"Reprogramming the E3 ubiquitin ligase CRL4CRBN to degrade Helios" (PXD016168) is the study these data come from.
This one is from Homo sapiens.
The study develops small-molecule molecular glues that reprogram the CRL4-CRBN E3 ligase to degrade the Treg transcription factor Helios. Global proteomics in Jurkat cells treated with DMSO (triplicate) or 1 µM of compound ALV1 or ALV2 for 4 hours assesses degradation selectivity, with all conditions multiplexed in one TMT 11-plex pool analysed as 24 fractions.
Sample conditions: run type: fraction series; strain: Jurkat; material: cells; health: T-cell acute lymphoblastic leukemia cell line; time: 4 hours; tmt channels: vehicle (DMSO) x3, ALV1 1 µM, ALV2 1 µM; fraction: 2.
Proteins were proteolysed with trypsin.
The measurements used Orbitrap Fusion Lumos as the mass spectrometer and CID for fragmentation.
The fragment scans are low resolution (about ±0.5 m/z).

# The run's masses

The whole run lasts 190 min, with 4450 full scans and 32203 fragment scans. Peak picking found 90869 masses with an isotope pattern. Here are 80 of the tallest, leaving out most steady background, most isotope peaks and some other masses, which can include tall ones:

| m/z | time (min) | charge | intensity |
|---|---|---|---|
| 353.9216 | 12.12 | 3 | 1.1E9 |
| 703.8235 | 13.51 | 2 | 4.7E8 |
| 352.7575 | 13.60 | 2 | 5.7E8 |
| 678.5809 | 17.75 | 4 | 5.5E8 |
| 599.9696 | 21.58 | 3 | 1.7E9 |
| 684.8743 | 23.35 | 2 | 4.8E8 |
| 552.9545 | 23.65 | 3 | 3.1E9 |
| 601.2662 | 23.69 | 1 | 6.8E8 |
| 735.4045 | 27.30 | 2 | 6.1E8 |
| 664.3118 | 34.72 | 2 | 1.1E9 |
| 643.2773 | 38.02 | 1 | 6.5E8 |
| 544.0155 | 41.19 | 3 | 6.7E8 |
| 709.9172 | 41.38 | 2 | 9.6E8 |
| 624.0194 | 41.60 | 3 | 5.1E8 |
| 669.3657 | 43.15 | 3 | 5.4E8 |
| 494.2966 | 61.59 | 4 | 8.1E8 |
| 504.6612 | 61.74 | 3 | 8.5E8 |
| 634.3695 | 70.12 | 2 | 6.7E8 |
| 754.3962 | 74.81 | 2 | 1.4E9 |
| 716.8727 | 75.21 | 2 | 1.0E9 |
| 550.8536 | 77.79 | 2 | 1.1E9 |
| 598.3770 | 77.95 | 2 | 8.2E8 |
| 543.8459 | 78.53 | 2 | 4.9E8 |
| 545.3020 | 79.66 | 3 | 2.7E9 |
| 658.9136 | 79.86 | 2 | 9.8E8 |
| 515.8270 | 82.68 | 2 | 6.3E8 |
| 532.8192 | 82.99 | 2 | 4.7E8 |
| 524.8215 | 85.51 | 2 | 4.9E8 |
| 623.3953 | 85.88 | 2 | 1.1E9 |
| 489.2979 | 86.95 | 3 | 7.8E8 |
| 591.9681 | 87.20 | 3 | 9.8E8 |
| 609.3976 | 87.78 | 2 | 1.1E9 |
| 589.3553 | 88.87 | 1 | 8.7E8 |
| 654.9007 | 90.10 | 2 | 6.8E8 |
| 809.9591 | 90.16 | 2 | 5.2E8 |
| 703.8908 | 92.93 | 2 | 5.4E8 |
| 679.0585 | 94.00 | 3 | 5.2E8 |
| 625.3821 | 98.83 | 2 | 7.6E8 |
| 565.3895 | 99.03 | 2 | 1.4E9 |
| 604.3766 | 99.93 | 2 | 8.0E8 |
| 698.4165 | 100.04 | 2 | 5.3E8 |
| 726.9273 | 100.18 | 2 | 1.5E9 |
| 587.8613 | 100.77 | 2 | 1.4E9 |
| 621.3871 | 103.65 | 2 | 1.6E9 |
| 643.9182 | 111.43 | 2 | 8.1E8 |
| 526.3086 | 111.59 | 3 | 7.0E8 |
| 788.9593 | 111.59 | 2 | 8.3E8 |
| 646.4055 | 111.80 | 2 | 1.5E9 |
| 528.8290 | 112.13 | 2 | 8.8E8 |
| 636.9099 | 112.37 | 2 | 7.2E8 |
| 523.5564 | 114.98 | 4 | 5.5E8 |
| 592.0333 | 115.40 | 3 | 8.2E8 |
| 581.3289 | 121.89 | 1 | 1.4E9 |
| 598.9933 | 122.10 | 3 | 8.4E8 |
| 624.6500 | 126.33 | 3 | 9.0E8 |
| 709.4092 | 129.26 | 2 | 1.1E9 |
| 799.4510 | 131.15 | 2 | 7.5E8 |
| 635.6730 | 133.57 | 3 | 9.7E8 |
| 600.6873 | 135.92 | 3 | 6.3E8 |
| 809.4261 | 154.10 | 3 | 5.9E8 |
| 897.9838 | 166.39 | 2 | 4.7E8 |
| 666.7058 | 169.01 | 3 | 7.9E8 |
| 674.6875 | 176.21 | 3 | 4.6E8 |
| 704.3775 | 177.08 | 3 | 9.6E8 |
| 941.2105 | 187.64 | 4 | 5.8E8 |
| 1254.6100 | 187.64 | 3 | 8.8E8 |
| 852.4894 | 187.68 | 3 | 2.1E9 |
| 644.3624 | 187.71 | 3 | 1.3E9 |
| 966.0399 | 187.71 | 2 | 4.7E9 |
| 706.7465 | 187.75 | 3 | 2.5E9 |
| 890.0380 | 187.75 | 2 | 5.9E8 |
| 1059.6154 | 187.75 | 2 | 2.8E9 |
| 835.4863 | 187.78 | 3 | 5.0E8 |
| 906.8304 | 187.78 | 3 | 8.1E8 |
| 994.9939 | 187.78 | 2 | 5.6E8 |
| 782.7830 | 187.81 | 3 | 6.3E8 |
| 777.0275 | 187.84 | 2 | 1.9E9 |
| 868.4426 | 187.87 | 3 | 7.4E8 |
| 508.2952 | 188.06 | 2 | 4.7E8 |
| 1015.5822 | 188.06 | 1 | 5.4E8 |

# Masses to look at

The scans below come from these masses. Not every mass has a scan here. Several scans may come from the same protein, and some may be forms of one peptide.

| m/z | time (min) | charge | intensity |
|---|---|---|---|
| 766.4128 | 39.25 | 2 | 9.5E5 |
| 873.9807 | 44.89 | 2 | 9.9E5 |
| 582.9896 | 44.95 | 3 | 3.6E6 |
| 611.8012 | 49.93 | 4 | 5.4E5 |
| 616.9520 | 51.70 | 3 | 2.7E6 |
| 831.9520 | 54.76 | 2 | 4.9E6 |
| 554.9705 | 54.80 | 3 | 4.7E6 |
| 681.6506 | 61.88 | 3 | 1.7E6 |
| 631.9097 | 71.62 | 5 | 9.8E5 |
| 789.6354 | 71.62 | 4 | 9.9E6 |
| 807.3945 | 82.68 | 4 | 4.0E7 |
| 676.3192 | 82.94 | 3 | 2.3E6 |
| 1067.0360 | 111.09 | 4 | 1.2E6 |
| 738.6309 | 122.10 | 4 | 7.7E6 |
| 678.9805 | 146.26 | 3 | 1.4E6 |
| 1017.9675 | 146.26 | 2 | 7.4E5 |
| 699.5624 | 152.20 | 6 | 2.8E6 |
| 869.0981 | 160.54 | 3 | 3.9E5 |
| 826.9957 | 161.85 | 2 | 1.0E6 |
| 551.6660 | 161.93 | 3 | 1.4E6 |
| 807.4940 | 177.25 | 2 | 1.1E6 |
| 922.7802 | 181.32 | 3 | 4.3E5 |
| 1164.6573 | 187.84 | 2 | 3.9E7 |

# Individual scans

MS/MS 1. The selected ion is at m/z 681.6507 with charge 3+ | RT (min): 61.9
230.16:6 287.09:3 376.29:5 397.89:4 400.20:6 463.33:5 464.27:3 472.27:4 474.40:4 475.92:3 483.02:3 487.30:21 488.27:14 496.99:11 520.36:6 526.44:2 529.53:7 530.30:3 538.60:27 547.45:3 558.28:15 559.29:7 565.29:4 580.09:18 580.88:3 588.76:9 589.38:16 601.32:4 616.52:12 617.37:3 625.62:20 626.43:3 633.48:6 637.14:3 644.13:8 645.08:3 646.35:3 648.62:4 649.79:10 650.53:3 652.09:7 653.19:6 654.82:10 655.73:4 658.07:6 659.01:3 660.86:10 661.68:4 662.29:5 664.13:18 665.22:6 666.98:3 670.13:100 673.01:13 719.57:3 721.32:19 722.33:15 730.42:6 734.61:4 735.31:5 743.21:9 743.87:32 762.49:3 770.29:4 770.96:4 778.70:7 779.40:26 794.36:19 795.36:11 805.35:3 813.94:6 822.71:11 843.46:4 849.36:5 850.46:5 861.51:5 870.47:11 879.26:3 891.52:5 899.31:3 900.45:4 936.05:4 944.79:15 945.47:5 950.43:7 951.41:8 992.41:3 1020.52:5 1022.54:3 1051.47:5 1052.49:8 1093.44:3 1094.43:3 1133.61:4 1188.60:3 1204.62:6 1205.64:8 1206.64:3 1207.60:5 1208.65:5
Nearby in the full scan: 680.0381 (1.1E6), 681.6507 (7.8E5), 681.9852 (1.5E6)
Assigned peaks:
- y2 +MH, 287.09
- y4 +SL, 487.30
- y5 +A, 558.28
- y6 +Y, 721.32
- y7 +Q, 849.36
- y8 +T, 950.43
- y9 +T, 1051.47
- y11++ +PT, 625.62
- b3 +(tmt)-STM(ox), 565.29
- b5 +DN, 794.36
- b6 +P, 891.52
- b7 +T, 992.41
- b7++, 496.99
- b8 +T, 1093.44
- b11++ +TQY, 743.21
- b13++ +AS, 822.71
- b15++ +LM, 944.79
- y11-H2O++, 616.52
- b9-H2O++, 588.76
- y5 isotope, 559.29
- b5 isotope, 795.36
First choice: (tmt)-STM(ox)DNPTTTQYASLMH, secure
Source protein: Dynein light chain roadblock-type 1 (DYNLRB1, Q9NP97)

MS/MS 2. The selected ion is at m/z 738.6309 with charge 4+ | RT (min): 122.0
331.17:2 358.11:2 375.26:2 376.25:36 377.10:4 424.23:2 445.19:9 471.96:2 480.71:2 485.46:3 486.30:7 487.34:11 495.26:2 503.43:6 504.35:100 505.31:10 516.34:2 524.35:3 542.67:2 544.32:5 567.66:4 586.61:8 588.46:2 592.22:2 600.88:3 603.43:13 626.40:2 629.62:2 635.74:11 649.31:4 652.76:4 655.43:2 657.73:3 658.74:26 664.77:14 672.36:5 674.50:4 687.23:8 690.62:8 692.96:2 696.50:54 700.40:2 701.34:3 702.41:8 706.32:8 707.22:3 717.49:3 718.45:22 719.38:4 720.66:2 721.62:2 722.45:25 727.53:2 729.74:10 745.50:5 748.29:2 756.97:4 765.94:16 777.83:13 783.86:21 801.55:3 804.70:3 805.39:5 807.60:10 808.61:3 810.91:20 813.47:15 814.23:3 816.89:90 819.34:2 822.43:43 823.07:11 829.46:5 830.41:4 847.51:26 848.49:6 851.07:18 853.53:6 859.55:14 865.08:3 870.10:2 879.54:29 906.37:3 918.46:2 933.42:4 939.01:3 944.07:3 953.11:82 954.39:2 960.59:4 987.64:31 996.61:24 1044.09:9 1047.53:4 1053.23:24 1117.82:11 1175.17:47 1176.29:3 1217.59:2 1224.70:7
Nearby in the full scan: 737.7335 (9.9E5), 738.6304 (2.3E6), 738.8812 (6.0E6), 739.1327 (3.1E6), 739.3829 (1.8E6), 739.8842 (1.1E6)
Assigned peaks:
- y1 +K(tmt), 376.25
- y2 +Q, 504.35
- y3 +V, 603.43
- y4 +D, 718.45
- y5 +E, 847.51
- y6 +I, 960.59
- y7 +S, 1047.53
- b4, 588.46
- b12++, 722.45
- b13++ +S, 765.94
- b14++ +L, 822.43
- b15++ +G, 851.07
- b16++ +G, 879.54
- b17++ +F, 953.11
- b18++ +S, 996.61
- b19++ +I, 1053.23
- b20++ +E, 1117.82
- b21++ +D, 1175.17
- b22++ +V, 1224.70
- y2-H2O, 486.30
- y2-NH3, 487.34
- y4-H2O, 700.40
- y5-H2O, 829.46
- b14-H2O++, 813.47
- b18-H2O++, 987.64
- b19-H2O++, 1044.09
- y13-NH3++ or y13-H2O++, 810.91
- y1 isotope, 377.10
- y2 isotope, 505.31
- y4 isotope, 719.38
- y5 isotope, 848.49
First choice: (tmt)-SSALVSSHSDNESLGGFSIEDVQK(tmt), secure
Source protein: PHD finger protein 6 (PHF6, Q8IWS0)

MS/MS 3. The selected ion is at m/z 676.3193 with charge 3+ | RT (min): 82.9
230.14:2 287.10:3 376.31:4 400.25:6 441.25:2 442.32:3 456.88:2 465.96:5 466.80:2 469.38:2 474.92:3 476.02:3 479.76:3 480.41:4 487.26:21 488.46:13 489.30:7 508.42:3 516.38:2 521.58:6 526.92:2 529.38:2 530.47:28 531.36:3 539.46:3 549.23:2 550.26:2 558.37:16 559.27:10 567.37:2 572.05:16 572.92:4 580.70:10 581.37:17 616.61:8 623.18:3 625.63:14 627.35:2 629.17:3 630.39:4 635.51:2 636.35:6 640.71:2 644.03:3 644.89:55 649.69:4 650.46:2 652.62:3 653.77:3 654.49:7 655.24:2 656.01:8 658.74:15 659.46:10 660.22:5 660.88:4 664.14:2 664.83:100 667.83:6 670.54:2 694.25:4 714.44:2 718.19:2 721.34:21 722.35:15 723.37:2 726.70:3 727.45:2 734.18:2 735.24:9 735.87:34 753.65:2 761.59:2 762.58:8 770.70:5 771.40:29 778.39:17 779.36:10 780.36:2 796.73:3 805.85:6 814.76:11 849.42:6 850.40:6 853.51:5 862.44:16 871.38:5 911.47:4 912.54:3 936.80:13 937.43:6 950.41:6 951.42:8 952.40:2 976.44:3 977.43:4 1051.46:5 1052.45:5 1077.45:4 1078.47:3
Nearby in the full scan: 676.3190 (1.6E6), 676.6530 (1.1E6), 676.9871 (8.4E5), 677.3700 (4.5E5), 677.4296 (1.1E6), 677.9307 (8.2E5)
Against scan 1, the neutral mass is about 15.99 Da lighter. Recurring here: scan 1's y2, y4, y5, y6, y7, y8, y9 and y11++. Shifted by that mass, divided by the ion's charge: that scan's b3 to 549.23, b5 to 778.39, b7 to 976.44, b8 to 1077.45, b11++ to 735.24.
Assigned peaks:
- y2 +MH, 287.10
- y4 +SL, 487.26
- y5 +A, 558.37
- y6 +Y, 721.34
- y7 +Q, 849.42
- y8 +T, 950.41
- y9 +T, 1051.46
- y11++ +PT, 625.63
- b3 +(tmt)-STM, 549.23
- b5 +DN, 778.39
- b7 +PT, 976.44
- b8 +T, 1077.45
- b11++ +TQY, 735.24
- b13++ +AS, 814.76
- b15++ +LM, 936.80
- b8-H2O++, 530.47
- b10-H2O++, 644.89
- b5 isotope, 779.36
- b8 isotope, 1078.47
First choice: (tmt)-STMDNPTTTQYASLMH, secure
Source protein: Dynein light chain roadblock-type 1 (DYNLRB1, Q9NP97)

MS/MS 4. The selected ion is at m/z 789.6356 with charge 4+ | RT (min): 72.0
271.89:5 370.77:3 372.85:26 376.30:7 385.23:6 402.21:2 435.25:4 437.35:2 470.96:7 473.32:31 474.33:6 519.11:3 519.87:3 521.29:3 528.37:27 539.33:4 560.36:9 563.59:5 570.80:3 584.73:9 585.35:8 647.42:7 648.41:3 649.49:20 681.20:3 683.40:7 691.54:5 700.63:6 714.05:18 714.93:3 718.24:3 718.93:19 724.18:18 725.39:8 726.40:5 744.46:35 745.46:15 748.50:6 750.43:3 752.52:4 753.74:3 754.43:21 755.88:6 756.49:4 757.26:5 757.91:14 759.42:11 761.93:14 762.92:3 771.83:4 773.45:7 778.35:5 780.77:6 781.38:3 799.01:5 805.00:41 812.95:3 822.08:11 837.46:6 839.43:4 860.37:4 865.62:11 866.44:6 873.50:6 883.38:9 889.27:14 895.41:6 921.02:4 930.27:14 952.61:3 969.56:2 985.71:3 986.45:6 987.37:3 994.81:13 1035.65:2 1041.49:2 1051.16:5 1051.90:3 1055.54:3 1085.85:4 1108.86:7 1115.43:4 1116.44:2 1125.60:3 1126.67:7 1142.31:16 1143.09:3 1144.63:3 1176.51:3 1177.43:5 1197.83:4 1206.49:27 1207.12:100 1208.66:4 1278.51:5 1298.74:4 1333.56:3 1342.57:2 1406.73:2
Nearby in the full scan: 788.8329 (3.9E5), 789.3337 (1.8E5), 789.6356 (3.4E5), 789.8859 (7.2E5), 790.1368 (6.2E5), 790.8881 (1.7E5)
Assigned peaks:
- y1 +K(tmt), 376.30
- y2 +P, 473.32
- y3 +S, 560.36
- y4 +S, 647.42
- y5 +P, 744.46
- y5++, 372.85
- y6 +E, 873.50
- y13++, 865.62
- y14++ +E, 930.27
- y15++ +E, 994.81
- y16++ +L, 1051.16
- y19++ +EAD, 1208.66
- b2 +(tmt)-TA, 402.21
- b3 +H, 539.33
- b8, 1055.54
- b8++, 528.37
- b9++ +L, 584.73
- b10++ +E, 649.49
- b11++ +E, 714.05
- b17+++, 724.18
- b18++ +L, 1142.31
- b18+++, 761.93
- b19++ +E, 1206.49
- b19+++, 805.00
- b3-H2O, 521.29
- y12++ or b13-H2O++, 822.08
- y2 isotope, 474.33
- y4 isotope, 648.41
- y5 isotope, 745.46
First choice: (tmt)-TAHNSEADLEESFNEHELEPSSPK(tmt), secure
Source protein: PHD finger protein 6 (PHF6, Q8IWS0)

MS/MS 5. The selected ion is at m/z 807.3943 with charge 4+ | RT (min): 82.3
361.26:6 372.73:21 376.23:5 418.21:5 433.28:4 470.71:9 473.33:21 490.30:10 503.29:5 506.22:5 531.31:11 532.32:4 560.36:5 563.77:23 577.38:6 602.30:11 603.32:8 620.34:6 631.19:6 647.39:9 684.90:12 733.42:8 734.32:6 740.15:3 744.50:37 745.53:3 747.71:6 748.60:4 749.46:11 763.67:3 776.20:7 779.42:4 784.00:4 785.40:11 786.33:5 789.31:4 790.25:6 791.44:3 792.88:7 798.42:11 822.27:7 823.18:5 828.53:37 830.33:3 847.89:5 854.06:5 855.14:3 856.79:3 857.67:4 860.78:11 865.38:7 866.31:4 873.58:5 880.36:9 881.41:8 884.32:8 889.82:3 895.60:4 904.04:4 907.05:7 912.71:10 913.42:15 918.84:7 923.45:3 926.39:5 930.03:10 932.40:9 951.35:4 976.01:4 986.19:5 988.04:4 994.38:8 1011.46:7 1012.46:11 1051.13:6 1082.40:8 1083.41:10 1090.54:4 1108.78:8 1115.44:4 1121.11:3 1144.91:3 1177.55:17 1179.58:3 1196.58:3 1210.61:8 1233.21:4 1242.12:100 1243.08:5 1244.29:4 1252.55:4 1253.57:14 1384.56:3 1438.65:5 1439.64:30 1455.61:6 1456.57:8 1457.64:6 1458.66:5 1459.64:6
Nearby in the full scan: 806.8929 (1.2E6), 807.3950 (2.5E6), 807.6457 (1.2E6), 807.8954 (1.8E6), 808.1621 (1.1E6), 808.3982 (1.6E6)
Assigned peaks:
- y1 +K(tmt), 376.23
- y2 +P, 473.33
- y3 +S, 560.36
- y4 +S, 647.39
- y5 +P, 744.50
- y5++, 372.73
- y6 +E, 873.58
- y9 +HEL, 1252.55
- y14++, 930.03
- y16++ +LE, 1051.13
- y19++ +AAD, 1179.58
- b7++, 470.71
- b8 +A, 1011.46
- b9++ +D, 563.77
- b11++ +LE, 684.90
- b12++ +E, 749.46
- b13++ +S, 792.88
- b16++ +FNE, 988.04
- b18++ +HE, 1121.11
- b19++ +L, 1177.55
- b19+++, 785.40
- b20++ +E, 1242.12
- b20+++, 828.53
- b21+++ +P, 860.78
- y24-H2O++, 1439.64
- y5 isotope, 745.53
First choice: (tmt)-TAHNSEAADLEESFNEHELEPSSPK(tmt), secure
Source protein: a variant or close relative of PHD finger protein 6 (PHF6, Q8IWS0)

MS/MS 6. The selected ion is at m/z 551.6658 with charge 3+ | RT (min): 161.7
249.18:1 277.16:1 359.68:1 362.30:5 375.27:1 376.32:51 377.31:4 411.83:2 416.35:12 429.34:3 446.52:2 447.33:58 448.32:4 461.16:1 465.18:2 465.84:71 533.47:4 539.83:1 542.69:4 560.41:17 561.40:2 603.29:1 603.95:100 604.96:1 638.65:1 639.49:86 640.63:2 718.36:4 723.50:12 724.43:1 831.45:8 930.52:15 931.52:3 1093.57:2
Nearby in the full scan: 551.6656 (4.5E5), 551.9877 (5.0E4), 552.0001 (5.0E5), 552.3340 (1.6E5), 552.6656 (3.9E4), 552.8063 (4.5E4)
Assigned peaks:
- y1 +K(tmt), 376.32
- y2 +A, 447.33
- y3 +L, 560.41
- y4 +Y, 723.50
- b5, 718.36
- b6 +L, 831.45
- b6++, 416.35
- b7 +V, 930.52
- b7++, 465.84
- b8 +Y, 1093.57
- b9++ +L, 603.95
- b10++ +A, 639.49
- y2-H2O, 429.34
- y1 isotope, 377.31
- y2 isotope, 448.32
- y3 isotope, 561.40
- y4 isotope, 724.43
- b7 isotope, 931.52
First choice: (tmt)-C(cam)ATGVLVYLAK(tmt), secure
Source protein: Cell division cycle-associated protein 7 (CDCA7, Q9BWT1)

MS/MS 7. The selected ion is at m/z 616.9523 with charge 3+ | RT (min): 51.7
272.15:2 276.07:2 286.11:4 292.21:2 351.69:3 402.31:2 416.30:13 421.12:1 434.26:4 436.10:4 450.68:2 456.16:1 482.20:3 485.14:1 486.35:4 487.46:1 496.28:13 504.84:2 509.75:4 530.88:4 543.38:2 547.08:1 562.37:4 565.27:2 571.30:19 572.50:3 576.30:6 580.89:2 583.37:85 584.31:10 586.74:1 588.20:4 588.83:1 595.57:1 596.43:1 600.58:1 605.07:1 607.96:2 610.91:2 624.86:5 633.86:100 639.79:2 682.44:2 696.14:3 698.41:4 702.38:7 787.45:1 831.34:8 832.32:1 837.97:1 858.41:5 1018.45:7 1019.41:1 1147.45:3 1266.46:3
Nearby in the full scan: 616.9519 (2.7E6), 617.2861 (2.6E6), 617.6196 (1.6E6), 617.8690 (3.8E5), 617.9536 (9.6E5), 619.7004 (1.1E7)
Assigned peaks:
- y4, 486.35
- y5 +P, 583.37
- y5++, 292.21
- y6 +D, 698.41
- y7 +C(cam), 858.41
- y8 +C(cam), 1018.45
- y8++, 509.75
- y9 +E, 1147.45
- b2 +(tmt)-GF, 434.26
- b3 +H, 571.30
- b3++, 286.11
- b4 +M, 702.38
- b4++, 351.69
- b5 +E, 831.34
- b6++ +C(cam), 496.28
- b7++ +C(cam), 576.30
- b8 +D, 1266.46
- b8++, 633.86
- b8-H2O++, 624.86
- b2-H2O or b5++, 416.30
- y4 isotope, 487.46
- y5 isotope, 584.31
- b5 isotope, 832.32
- y8 isotope, 1019.41
First choice: (tmt)-GFHMEC(cam)C(cam)DPPLTR, secure
Source protein: Histone acetyltransferase KAT6A (KAT6A, Q92794)

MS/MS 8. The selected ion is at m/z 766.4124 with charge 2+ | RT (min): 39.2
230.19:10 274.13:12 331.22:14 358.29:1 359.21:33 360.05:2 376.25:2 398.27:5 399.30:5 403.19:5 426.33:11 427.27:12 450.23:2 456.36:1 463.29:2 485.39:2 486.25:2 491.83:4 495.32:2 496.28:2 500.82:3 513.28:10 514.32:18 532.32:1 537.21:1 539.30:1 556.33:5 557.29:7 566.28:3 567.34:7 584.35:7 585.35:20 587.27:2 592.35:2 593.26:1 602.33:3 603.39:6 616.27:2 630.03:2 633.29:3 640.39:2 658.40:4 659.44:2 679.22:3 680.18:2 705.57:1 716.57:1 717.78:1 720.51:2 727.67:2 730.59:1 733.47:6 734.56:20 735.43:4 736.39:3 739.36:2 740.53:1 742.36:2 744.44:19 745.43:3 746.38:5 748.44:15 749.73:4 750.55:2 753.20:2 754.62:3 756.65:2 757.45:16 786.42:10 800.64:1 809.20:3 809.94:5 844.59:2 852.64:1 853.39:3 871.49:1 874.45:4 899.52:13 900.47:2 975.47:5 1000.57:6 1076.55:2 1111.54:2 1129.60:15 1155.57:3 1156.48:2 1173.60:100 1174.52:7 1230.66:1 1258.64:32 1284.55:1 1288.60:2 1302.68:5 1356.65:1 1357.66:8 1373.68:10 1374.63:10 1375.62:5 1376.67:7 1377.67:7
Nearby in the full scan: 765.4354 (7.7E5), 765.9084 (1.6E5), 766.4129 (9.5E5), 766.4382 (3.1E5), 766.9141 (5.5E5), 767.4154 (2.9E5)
Assigned peaks:
- y2 +VR, 274.13
- y3 +E, 403.19
- y5 +TE, 633.29
- y6 +I, 746.38
- y7 +Q, 874.45
- y8 +T, 975.47
- y9 +T, 1076.55
- y10 +P, 1173.60
- y10++, 587.27
- b1 +(tmt)-E, 359.21
- b3 +PT, 557.29
- b4 +T, 658.40
- b5 +Q, 786.42
- b6 +I, 899.52
- b7 +T, 1000.57
- b8 +E, 1129.60
- b9 +E, 1258.64
- b10 +V, 1357.66
- y4-H2O, 514.32
- y5-NH3, 616.27
- y10-H2O, 1155.57
- b8-H2O, 1111.54
- a1, 331.22
- precursor-H2O++, 757.45
- b1 isotope, 360.05
- b6 isotope, 900.47
- y10 isotope, 1174.52
First choice: (tmt)-EPTTQITEEVR, secure
Source protein: Inositol 1,4,5-trisphosphate-gated calcium channel ITPR1 (ITPR1, Q14643)

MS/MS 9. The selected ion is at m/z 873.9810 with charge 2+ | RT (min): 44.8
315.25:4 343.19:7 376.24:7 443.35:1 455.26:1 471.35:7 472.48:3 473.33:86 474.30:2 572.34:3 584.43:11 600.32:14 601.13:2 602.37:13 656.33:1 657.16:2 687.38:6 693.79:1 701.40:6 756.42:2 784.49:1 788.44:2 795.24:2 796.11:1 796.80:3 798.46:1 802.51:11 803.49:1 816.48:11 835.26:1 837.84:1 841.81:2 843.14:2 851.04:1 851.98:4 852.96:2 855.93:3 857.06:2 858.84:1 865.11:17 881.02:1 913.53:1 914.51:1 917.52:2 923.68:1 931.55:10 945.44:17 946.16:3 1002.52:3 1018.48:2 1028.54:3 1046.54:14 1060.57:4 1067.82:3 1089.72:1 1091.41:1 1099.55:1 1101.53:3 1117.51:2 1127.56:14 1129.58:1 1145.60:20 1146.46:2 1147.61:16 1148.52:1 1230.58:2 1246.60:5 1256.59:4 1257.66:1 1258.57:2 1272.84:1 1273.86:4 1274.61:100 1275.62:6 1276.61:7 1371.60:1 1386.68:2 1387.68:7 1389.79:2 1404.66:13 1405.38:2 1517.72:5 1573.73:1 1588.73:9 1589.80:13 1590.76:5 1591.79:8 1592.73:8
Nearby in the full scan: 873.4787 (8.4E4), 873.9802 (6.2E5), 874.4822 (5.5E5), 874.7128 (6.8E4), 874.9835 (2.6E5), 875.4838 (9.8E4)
Assigned peaks:
- y1 +K(tmt), 376.24
- y2 +P, 473.33
- y3 +E, 602.37
- y4 +V, 701.40
- y5 +T, 802.51
- y6 +E, 931.55
- y7 +E, 1060.57
- y8 +S, 1147.61
- y9 +E, 1276.61
- y10 +Q, 1404.66
- b1 +(tmt)-I, 343.19
- b2 +Q, 471.35
- b3 +E, 600.32
- b4 +S, 687.38
- b5 +E, 816.48
- b6 +E, 945.44
- b7 +T, 1046.54
- b8 +V, 1145.60
- b9 +E, 1274.61
- y3-H2O, 584.43
- y10-H2O, 1386.68
- y10-NH3, 1387.68
- b7-H2O, 1028.54
- b8-H2O, 1127.56
- b9-H2O, 1256.59
- a1, 315.25
- a3, 572.34
- a9, 1246.60
- precursor-H2O++, 865.11
- b2 isotope, 472.48
- y2 isotope, 474.30
- b3 isotope, 601.13
- y5 isotope, 803.49
- b8 isotope, 1146.46
- y8 isotope, 1148.52
- b9 isotope, 1275.62
First choice: (tmt)-IQESEETVEPK(tmt), secure
Source protein: Histone acetyltransferase KAT6A (KAT6A, Q92794)

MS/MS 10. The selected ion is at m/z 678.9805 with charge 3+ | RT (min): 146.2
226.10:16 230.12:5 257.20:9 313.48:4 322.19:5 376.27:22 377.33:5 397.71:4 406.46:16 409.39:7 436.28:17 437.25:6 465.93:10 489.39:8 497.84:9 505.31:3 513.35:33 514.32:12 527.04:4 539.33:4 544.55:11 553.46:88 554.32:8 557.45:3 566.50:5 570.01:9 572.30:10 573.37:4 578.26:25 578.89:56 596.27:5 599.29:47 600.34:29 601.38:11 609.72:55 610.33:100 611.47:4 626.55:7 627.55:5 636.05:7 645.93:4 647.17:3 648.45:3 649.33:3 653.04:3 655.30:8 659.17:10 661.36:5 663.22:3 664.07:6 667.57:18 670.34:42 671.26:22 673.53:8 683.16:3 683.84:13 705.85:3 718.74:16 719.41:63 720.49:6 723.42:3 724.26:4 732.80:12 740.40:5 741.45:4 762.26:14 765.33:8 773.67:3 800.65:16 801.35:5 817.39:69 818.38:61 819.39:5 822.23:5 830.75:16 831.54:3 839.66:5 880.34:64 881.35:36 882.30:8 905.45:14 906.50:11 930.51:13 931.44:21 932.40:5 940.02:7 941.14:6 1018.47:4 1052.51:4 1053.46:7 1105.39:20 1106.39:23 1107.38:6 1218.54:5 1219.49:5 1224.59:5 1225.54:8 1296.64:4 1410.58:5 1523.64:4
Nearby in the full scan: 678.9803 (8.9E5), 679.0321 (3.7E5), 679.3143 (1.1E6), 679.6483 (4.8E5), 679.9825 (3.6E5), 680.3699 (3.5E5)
Assigned peaks:
- y2 +FR, 322.19
- y3 +N, 436.28
- y4 +Y, 599.29
- y5 +A, 670.34
- y6 +F, 817.39
- y7 +L, 930.51
- y7++, 465.93
- y9++ +PQ, 578.26
- y10++ +D, 636.05
- b4, 765.33
- b5 +D, 880.34
- b6++ +P, 489.39
- b7 +Q, 1105.39
- b7++, 553.46
- b8 +L, 1218.54
- b8++, 609.72
- b10++ +FA, 718.74
- b11++ +Y, 800.65
- y3 isotope, 437.25
- y5 isotope, 671.26
- b5 isotope, 881.35
First choice: (tmt)-MC(cam)DEDPQLFAYNFR, secure
Source protein: Dimethyladenosine transferase 1, mitochondrial (TFB1M, Q8WVM0)

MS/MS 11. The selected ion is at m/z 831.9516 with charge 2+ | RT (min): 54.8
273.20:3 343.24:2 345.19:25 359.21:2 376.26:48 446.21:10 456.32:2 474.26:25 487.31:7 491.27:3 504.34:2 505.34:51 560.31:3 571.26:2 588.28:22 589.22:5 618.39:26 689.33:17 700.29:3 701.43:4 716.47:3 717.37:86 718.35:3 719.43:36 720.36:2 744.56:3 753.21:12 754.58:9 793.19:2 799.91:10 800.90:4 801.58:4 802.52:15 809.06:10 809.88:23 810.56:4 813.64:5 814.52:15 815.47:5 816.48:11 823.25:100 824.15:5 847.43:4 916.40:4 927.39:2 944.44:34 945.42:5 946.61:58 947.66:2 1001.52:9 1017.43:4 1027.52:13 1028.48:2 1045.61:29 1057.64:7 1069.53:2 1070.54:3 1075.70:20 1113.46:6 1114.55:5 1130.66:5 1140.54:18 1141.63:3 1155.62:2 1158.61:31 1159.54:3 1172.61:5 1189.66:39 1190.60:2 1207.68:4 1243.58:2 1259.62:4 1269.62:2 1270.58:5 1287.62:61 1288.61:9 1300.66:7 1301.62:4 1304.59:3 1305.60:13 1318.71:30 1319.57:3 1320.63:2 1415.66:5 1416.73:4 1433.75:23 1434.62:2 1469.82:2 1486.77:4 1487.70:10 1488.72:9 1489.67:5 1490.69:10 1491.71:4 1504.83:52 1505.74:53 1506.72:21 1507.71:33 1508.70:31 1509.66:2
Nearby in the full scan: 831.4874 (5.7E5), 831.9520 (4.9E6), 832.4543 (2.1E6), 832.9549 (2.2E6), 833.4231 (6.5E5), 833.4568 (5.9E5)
Assigned peaks:
- y1 +K(tmt), 376.26
- y2 +E, 505.34
- y3 +I, 618.39
- y4 +T, 719.43
- y6 +LN, 946.61
- y7 +E, 1075.70
- y8 +N, 1189.66
- y9 +E, 1318.71
- b1 +(tmt)-D, 345.19
- b2 +E, 474.26
- b3 +N, 588.28
- b4 +E, 717.37
- b6 +LN, 944.44
- b7 +T, 1045.61
- b8 +I, 1158.61
- b9 +E, 1287.62
- y1-NH3, 359.21
- y2-H2O, 487.31
- y4-H2O, 701.43
- y5-NH3, 816.48
- y7-H2O, 1057.64
- y8-NH3, 1172.61
- y9-H2O, 1300.66
- b2-H2O, 456.32
- b3-NH3, 571.26
- b4-NH3, 700.29
- b6-NH3, 927.39
- b7-H2O, 1027.52
- b8-H2O, 1140.54
- b9-H2O, 1269.62
- b9-NH3, 1270.58
- a2, 446.21
- a3, 560.31
- a4, 689.33
- a8, 1130.66
- a9, 1259.62
- precursor-H2O++, 823.25
- b3 isotope, 589.22
- b4 isotope, 718.35
- y4 isotope, 720.36
- b6 isotope, 945.42
- y6 isotope, 947.66
- b8 isotope, 1159.54
- y8 isotope, 1190.60
- b9 isotope, 1288.61
- y9 isotope, 1319.57
First choice: (tmt)-DENELNTIEK(tmt), secure
Source protein: Sentrin-specific protease 7 (SENP7, Q9BQF6)

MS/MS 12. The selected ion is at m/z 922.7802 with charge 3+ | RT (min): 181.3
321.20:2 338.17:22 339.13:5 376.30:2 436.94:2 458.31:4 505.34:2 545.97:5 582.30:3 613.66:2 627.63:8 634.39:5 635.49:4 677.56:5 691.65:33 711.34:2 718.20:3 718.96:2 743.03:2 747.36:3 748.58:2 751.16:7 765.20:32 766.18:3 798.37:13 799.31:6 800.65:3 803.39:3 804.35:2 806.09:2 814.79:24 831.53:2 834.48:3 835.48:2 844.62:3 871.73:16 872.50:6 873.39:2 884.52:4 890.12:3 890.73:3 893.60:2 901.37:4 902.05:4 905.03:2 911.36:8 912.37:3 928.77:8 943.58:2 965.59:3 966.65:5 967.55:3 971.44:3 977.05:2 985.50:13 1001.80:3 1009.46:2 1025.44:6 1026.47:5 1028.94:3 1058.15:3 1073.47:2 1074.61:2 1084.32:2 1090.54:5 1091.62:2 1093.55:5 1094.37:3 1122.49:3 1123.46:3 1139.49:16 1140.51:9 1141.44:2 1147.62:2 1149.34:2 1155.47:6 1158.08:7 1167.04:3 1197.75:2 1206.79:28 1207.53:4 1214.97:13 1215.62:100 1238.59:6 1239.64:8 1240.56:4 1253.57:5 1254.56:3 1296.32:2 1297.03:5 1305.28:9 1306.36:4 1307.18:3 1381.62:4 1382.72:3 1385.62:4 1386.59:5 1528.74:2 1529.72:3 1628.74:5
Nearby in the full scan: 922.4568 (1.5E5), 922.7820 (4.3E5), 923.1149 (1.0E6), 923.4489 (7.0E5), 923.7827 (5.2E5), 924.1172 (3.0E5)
Assigned peaks:
- y2 +YR, 338.17
- y4 +ED, 582.30
- y5 +E, 711.34
- y6 +S, 798.37
- y7 +L, 911.36
- y8 +N, 1025.44
- y9 +N, 1139.49
- y10 +V, 1238.59
- y11 +F, 1385.62
- b2 +(tmt)-LD, 458.31
- b6, 943.58
- b7 +F, 1090.54
- b8 +Y, 1253.57
- b9 +Q, 1381.62
- b9++, 691.65
- b10 +F, 1528.74
- b10++, 765.20
- b11++ +V, 814.79
- b12++ +N, 871.73
- b13++ +N, 928.77
- b14++ +L, 985.50
- b18++, 1214.97
- y2-NH3, 321.20
- y9-NH3, 1122.49
- b18-NH3++, 1206.79
- y6 isotope, 799.31
- y8 isotope, 1026.47
- b7 isotope, 1091.62
- y9 isotope, 1140.51
- b8 isotope, 1254.56
- b9 isotope, 1382.72
- b10 isotope, 1529.72
First choice: (tmt)-LDREEAFYQFVNNLSEEDYR, secure
Source protein: E3 ubiquitin-protein ligase RLIM (RLIM, Q9NVW2)

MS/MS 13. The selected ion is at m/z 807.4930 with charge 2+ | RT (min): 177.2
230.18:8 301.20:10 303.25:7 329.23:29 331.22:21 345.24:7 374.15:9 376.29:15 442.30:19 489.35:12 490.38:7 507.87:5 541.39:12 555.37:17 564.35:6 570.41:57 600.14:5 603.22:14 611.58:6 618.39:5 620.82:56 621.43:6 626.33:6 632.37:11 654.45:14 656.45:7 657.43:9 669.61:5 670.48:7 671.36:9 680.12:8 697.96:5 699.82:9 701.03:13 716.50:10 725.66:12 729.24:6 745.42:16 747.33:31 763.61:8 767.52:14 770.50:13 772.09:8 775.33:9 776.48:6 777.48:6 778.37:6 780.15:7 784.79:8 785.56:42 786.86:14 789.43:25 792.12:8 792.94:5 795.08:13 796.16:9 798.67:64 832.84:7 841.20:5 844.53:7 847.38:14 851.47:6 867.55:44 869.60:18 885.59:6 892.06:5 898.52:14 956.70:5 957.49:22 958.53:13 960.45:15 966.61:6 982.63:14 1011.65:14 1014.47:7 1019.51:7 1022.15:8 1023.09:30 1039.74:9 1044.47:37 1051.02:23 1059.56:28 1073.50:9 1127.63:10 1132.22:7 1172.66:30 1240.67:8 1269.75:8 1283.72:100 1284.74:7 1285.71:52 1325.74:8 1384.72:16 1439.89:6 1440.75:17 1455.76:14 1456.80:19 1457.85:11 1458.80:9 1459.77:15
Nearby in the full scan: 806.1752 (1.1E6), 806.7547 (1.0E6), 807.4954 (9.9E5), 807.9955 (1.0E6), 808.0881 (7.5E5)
Assigned peaks:
- y3 +LGR, 345.24
- y6 +GTE, 632.37
- y7 +L, 745.42
- y8 +V, 844.53
- y9 +N, 958.53
- y10 +T, 1059.56
- y11 +L, 1172.66
- y12 +I, 1285.71
- b1 +(tmt)-V, 329.23
- b2 +I, 442.30
- b3 +L, 555.37
- b4 +T, 656.45
- b5 +N, 770.50
- b6 +V, 869.60
- b7 +L, 982.63
- b8 +G, 1039.74
- b10 +TE, 1269.75
- b12 +LG, 1439.89
- b6-H2O, 851.47
- a1, 301.20
- a8, 1011.65
- precursor-H2O++, 798.67
First choice: (tmt)-VILTNVLGTELGR, secure
Source protein: Sentrin-specific protease 7 (SENP7, Q9BQF6)

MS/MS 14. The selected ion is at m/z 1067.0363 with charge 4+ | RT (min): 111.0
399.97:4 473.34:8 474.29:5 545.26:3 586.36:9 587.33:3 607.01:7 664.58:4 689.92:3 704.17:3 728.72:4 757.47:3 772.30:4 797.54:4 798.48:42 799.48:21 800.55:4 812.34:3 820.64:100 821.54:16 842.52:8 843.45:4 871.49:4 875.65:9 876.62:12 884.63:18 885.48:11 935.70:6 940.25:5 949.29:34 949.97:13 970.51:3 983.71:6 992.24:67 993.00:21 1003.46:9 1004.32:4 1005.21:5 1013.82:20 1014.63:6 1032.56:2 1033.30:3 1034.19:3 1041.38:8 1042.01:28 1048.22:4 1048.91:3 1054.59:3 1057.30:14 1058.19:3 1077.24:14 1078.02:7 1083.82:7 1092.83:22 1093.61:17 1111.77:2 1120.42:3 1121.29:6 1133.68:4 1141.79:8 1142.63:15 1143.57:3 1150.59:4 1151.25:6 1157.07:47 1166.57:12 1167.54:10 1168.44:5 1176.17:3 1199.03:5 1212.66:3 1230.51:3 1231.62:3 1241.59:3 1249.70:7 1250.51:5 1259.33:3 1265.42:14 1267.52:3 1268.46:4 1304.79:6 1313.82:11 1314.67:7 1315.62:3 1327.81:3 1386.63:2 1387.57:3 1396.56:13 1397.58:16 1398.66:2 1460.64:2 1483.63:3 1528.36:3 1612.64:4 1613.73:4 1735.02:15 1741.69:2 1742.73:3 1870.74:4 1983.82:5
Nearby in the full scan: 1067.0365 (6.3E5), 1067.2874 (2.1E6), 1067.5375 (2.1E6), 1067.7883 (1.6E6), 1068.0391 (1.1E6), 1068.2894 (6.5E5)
Assigned peaks:
- y2 +PK(tmt), 473.34
- y3 +L, 586.36
- y5 +PD, 798.48
- y7 +GK(tmt), 1212.66
- y7++, 607.01
- y8 +D, 1327.81
- y11++ +PSQ, 820.64
- y12++ +Q, 884.63
- y13++ +E, 949.29
- y14++ +E, 1013.82
- y15++ +S, 1057.30
- y16++ +A, 1092.83
- y19+++ +QLV, 842.52
- b7, 1003.46
- b8 +Y, 1166.57
- b9 +T, 1267.52
- b10 +E, 1396.56
- b11 +S, 1483.63
- b12 +E, 1612.64
- b13 +E, 1741.69
- b15++ +QL, 992.24
- b16++ +V, 1041.38
- b17++ +A, 1077.24
- b21++, 1313.82
- b6 or y12-H2O++, 875.65
- y3 isotope, 587.33
- y5 isotope, 799.48
- b7 isotope, 1004.32
- b8 isotope, 1167.54
- b12 isotope, 1613.73
- b13 isotope, 1742.73
First choice: (tmt)-SEATQEQYTESEEQLVASEEQPSQDGK(tmt)PDLPK(tmt), secure
Source protein: Histone acetyltransferase KAT6A (KAT6A, Q92794)

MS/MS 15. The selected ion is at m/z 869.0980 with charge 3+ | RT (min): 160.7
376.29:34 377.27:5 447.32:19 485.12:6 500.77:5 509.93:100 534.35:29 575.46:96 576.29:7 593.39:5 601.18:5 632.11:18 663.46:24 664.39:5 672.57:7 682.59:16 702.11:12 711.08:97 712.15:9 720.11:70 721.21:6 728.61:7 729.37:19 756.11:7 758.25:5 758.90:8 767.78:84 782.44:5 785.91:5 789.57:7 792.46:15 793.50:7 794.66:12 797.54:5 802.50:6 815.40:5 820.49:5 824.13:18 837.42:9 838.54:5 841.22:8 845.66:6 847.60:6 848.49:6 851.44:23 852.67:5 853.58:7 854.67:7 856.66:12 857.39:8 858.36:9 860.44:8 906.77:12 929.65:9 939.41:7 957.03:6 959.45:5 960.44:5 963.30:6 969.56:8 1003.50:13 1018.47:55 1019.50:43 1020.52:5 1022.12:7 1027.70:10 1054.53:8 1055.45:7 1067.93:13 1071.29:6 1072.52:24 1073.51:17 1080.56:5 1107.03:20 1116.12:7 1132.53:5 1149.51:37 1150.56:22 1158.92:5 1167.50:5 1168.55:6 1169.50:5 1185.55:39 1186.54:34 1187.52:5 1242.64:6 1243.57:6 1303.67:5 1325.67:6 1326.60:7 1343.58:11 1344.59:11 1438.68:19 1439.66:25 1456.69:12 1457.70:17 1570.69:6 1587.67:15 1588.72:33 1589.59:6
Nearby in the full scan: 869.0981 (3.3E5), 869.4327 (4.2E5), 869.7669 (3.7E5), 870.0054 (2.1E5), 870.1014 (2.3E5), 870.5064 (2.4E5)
Assigned peaks:
- y1 +K(tmt), 376.29
- y2 +A, 447.32
- y3 +S, 534.35
- y4 +E, 663.46
- y5 +E, 792.46
- y7 +PE, 1018.47
- y7++, 509.93
- y8 +M, 1149.51
- y8++, 575.46
- y9++ +I, 632.11
- y10++ +T, 682.59
- y11++ +G, 711.08
- y12++ +L, 767.78
- y13++ +L, 824.13
- y16++ +QET, 1003.50
- y17++ +E, 1067.93
- b5, 601.18
- b7 +QE, 858.36
- b8 +T, 959.45
- b9 +L, 1072.52
- b10 +L, 1185.55
- b10++, 593.39
- b11 +G, 1242.64
- b12 +T, 1343.58
- b13 +I, 1456.69
- b14 +M, 1587.67
- b14++, 794.66
- b9-H2O, 1054.53
- b10-NH3, 1168.55
- b12-H2O, 1325.67
- b12-NH3, 1326.60
- b13-H2O, 1438.68
- b13-NH3, 1439.66
- b13-H2O++, 720.11
- b14-NH3, 1570.69
- b18-H2O++, 1027.70
- y12-NH3++ or y12-H2O++, 758.90
- y1 isotope, 377.27
- y4 isotope, 664.39
- y5 isotope, 793.50
- y7 isotope, 1019.50
- b9 isotope, 1073.51
- y8 isotope, 1150.56
- b10-NH3 isotope, 1169.50
- b10 isotope, 1186.54
- b11 isotope, 1243.57
- b12 isotope, 1344.59
First choice: NDIEEQETLLGTIMPEEESAK(tmt), secure
Source protein: DNA repair protein RAD50 (RAD50, Q92878)

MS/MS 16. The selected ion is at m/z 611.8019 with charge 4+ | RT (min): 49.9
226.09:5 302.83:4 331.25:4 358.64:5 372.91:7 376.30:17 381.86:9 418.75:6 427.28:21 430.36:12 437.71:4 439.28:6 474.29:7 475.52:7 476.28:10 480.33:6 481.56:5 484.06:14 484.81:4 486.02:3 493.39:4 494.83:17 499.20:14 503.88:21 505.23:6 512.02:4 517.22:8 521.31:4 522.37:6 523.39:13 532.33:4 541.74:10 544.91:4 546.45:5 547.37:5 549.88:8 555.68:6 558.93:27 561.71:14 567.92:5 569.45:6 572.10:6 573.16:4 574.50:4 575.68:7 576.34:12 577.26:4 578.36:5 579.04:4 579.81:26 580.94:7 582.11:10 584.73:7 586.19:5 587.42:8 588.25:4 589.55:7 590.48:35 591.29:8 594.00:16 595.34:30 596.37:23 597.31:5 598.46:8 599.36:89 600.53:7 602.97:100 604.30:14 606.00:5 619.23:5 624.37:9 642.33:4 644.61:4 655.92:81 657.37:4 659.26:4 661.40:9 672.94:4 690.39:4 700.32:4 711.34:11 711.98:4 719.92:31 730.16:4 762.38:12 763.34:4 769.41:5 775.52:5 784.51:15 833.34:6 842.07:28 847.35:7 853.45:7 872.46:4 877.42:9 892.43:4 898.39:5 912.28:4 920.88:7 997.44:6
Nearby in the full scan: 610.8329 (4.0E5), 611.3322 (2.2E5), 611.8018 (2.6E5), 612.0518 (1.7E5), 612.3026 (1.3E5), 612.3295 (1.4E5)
Assigned peaks:
- y8++, 541.74
- y9++ +N(deam), 599.36
- y10++ +L, 655.92
- y11++ +Q, 719.92
- y12++ +E, 784.51
- y12+++, 523.39
- y13++ +D, 842.07
- y13+++, 561.71
- y14+++ +T, 595.34
- b2 +(tmt)-VF, 476.28
- b3 +Q, 604.30
- b4 +G, 661.40
- b5 +T, 762.38
- b9++, 624.37
- y9-H2O++, 590.48
- b3-NH3, 587.42
- a3, 576.34
- b6 or b13++, 877.42
- b3-NH3 isotope, 588.25
- b5 isotope, 763.34
First choice: (tmt)-VFQGTDEQLN(deam)DLYHNHQR, favoured; alternatively (tmt)-VFQGTDEQLNDLYHN(deam)HQR, outside chance; alternatively (tmt)-VFQGTDEQLNDLYHNHQ(deam)R, outside chance
Source protein: DNA repair protein RAD50 (RAD50, Q92878)

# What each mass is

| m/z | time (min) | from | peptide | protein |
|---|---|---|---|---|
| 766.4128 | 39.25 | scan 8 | (tmt)-EPTTQITEEVR | ITPR1 |
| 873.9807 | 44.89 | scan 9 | (tmt)-IQESEETVEPK(tmt) | KAT6A |
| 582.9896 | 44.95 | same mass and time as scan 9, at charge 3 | (tmt)-IQESEETVEPK(tmt) | KAT6A |
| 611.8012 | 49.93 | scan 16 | (tmt)-VFQGTDEQLN(deam)DLYHNHQR (site uncertain) | RAD50 |
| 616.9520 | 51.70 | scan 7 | (tmt)-GFHMEC(cam)C(cam)DPPLTR | KAT6A |
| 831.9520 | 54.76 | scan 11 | (tmt)-DENELNTIEK(tmt) | SENP7 |
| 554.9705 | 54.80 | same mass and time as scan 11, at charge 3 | (tmt)-DENELNTIEK(tmt) | SENP7 |
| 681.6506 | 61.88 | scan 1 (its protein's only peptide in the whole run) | (tmt)-STM(ox)DNPTTTQYASLMH | DYNLRB1 (rests on one peptide) |
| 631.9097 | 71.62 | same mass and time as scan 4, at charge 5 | (tmt)-TAHNSEADLEESFNEHELEPSSPK(tmt) | PHF6 |
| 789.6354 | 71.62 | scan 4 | (tmt)-TAHNSEADLEESFNEHELEPSSPK(tmt) | PHF6 |
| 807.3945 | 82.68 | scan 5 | (tmt)-TAHNSEAADLEESFNEHELEPSSPK(tmt) | a variant or close relative of PHF6 |
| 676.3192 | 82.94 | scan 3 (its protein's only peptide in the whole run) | (tmt)-STMDNPTTTQYASLMH | DYNLRB1 (rests on one peptide) |
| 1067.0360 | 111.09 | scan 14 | (tmt)-SEATQEQYTESEEQLVASEEQPSQDGK(tmt)PDLPK(tmt) | KAT6A |
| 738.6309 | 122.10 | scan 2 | (tmt)-SSALVSSHSDNESLGGFSIEDVQK(tmt) | PHF6 |
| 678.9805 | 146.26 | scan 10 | (tmt)-MC(cam)DEDPQLFAYNFR | TFB1M |
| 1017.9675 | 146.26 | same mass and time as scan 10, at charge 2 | (tmt)-MC(cam)DEDPQLFAYNFR | TFB1M |
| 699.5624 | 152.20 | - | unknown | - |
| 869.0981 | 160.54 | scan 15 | NDIEEQETLLGTIMPEEESAK(tmt) | RAD50 |
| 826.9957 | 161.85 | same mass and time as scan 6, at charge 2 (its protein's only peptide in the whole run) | (tmt)-C(cam)ATGVLVYLAK(tmt) | CDCA7 (rests on one peptide) |
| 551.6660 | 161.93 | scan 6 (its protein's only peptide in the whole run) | (tmt)-C(cam)ATGVLVYLAK(tmt) | CDCA7 (rests on one peptide) |
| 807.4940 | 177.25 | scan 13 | (tmt)-VILTNVLGTELGR | SENP7 |
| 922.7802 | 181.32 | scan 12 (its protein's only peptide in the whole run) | (tmt)-LDREEAFYQFVNNLSEEDYR | RLIM (rests on one peptide) |
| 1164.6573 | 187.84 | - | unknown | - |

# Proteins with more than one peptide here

- Scans 2, 4 and 5: 3 peptides of PHD finger protein 6 (PHF6, Q8IWS0) or of its close relatives.
- Scans 7, 9 and 14: 3 peptides of Histone acetyltransferase KAT6A (KAT6A, Q92794). These scans cover residues 287-299, 906-937 and 1204-1214 of its 2004 residues.
- Scans 11 and 13: 2 peptides of Sentrin-specific protease 7 (SENP7, Q9BQF6). These scans cover residues 165-177 and 412-421 of its 1050 residues.
- Scans 15 and 16: 2 peptides of DNA repair protein RAD50 (RAD50, Q92878). These scans cover residues 296-313 and 766-786 of its 1312 residues.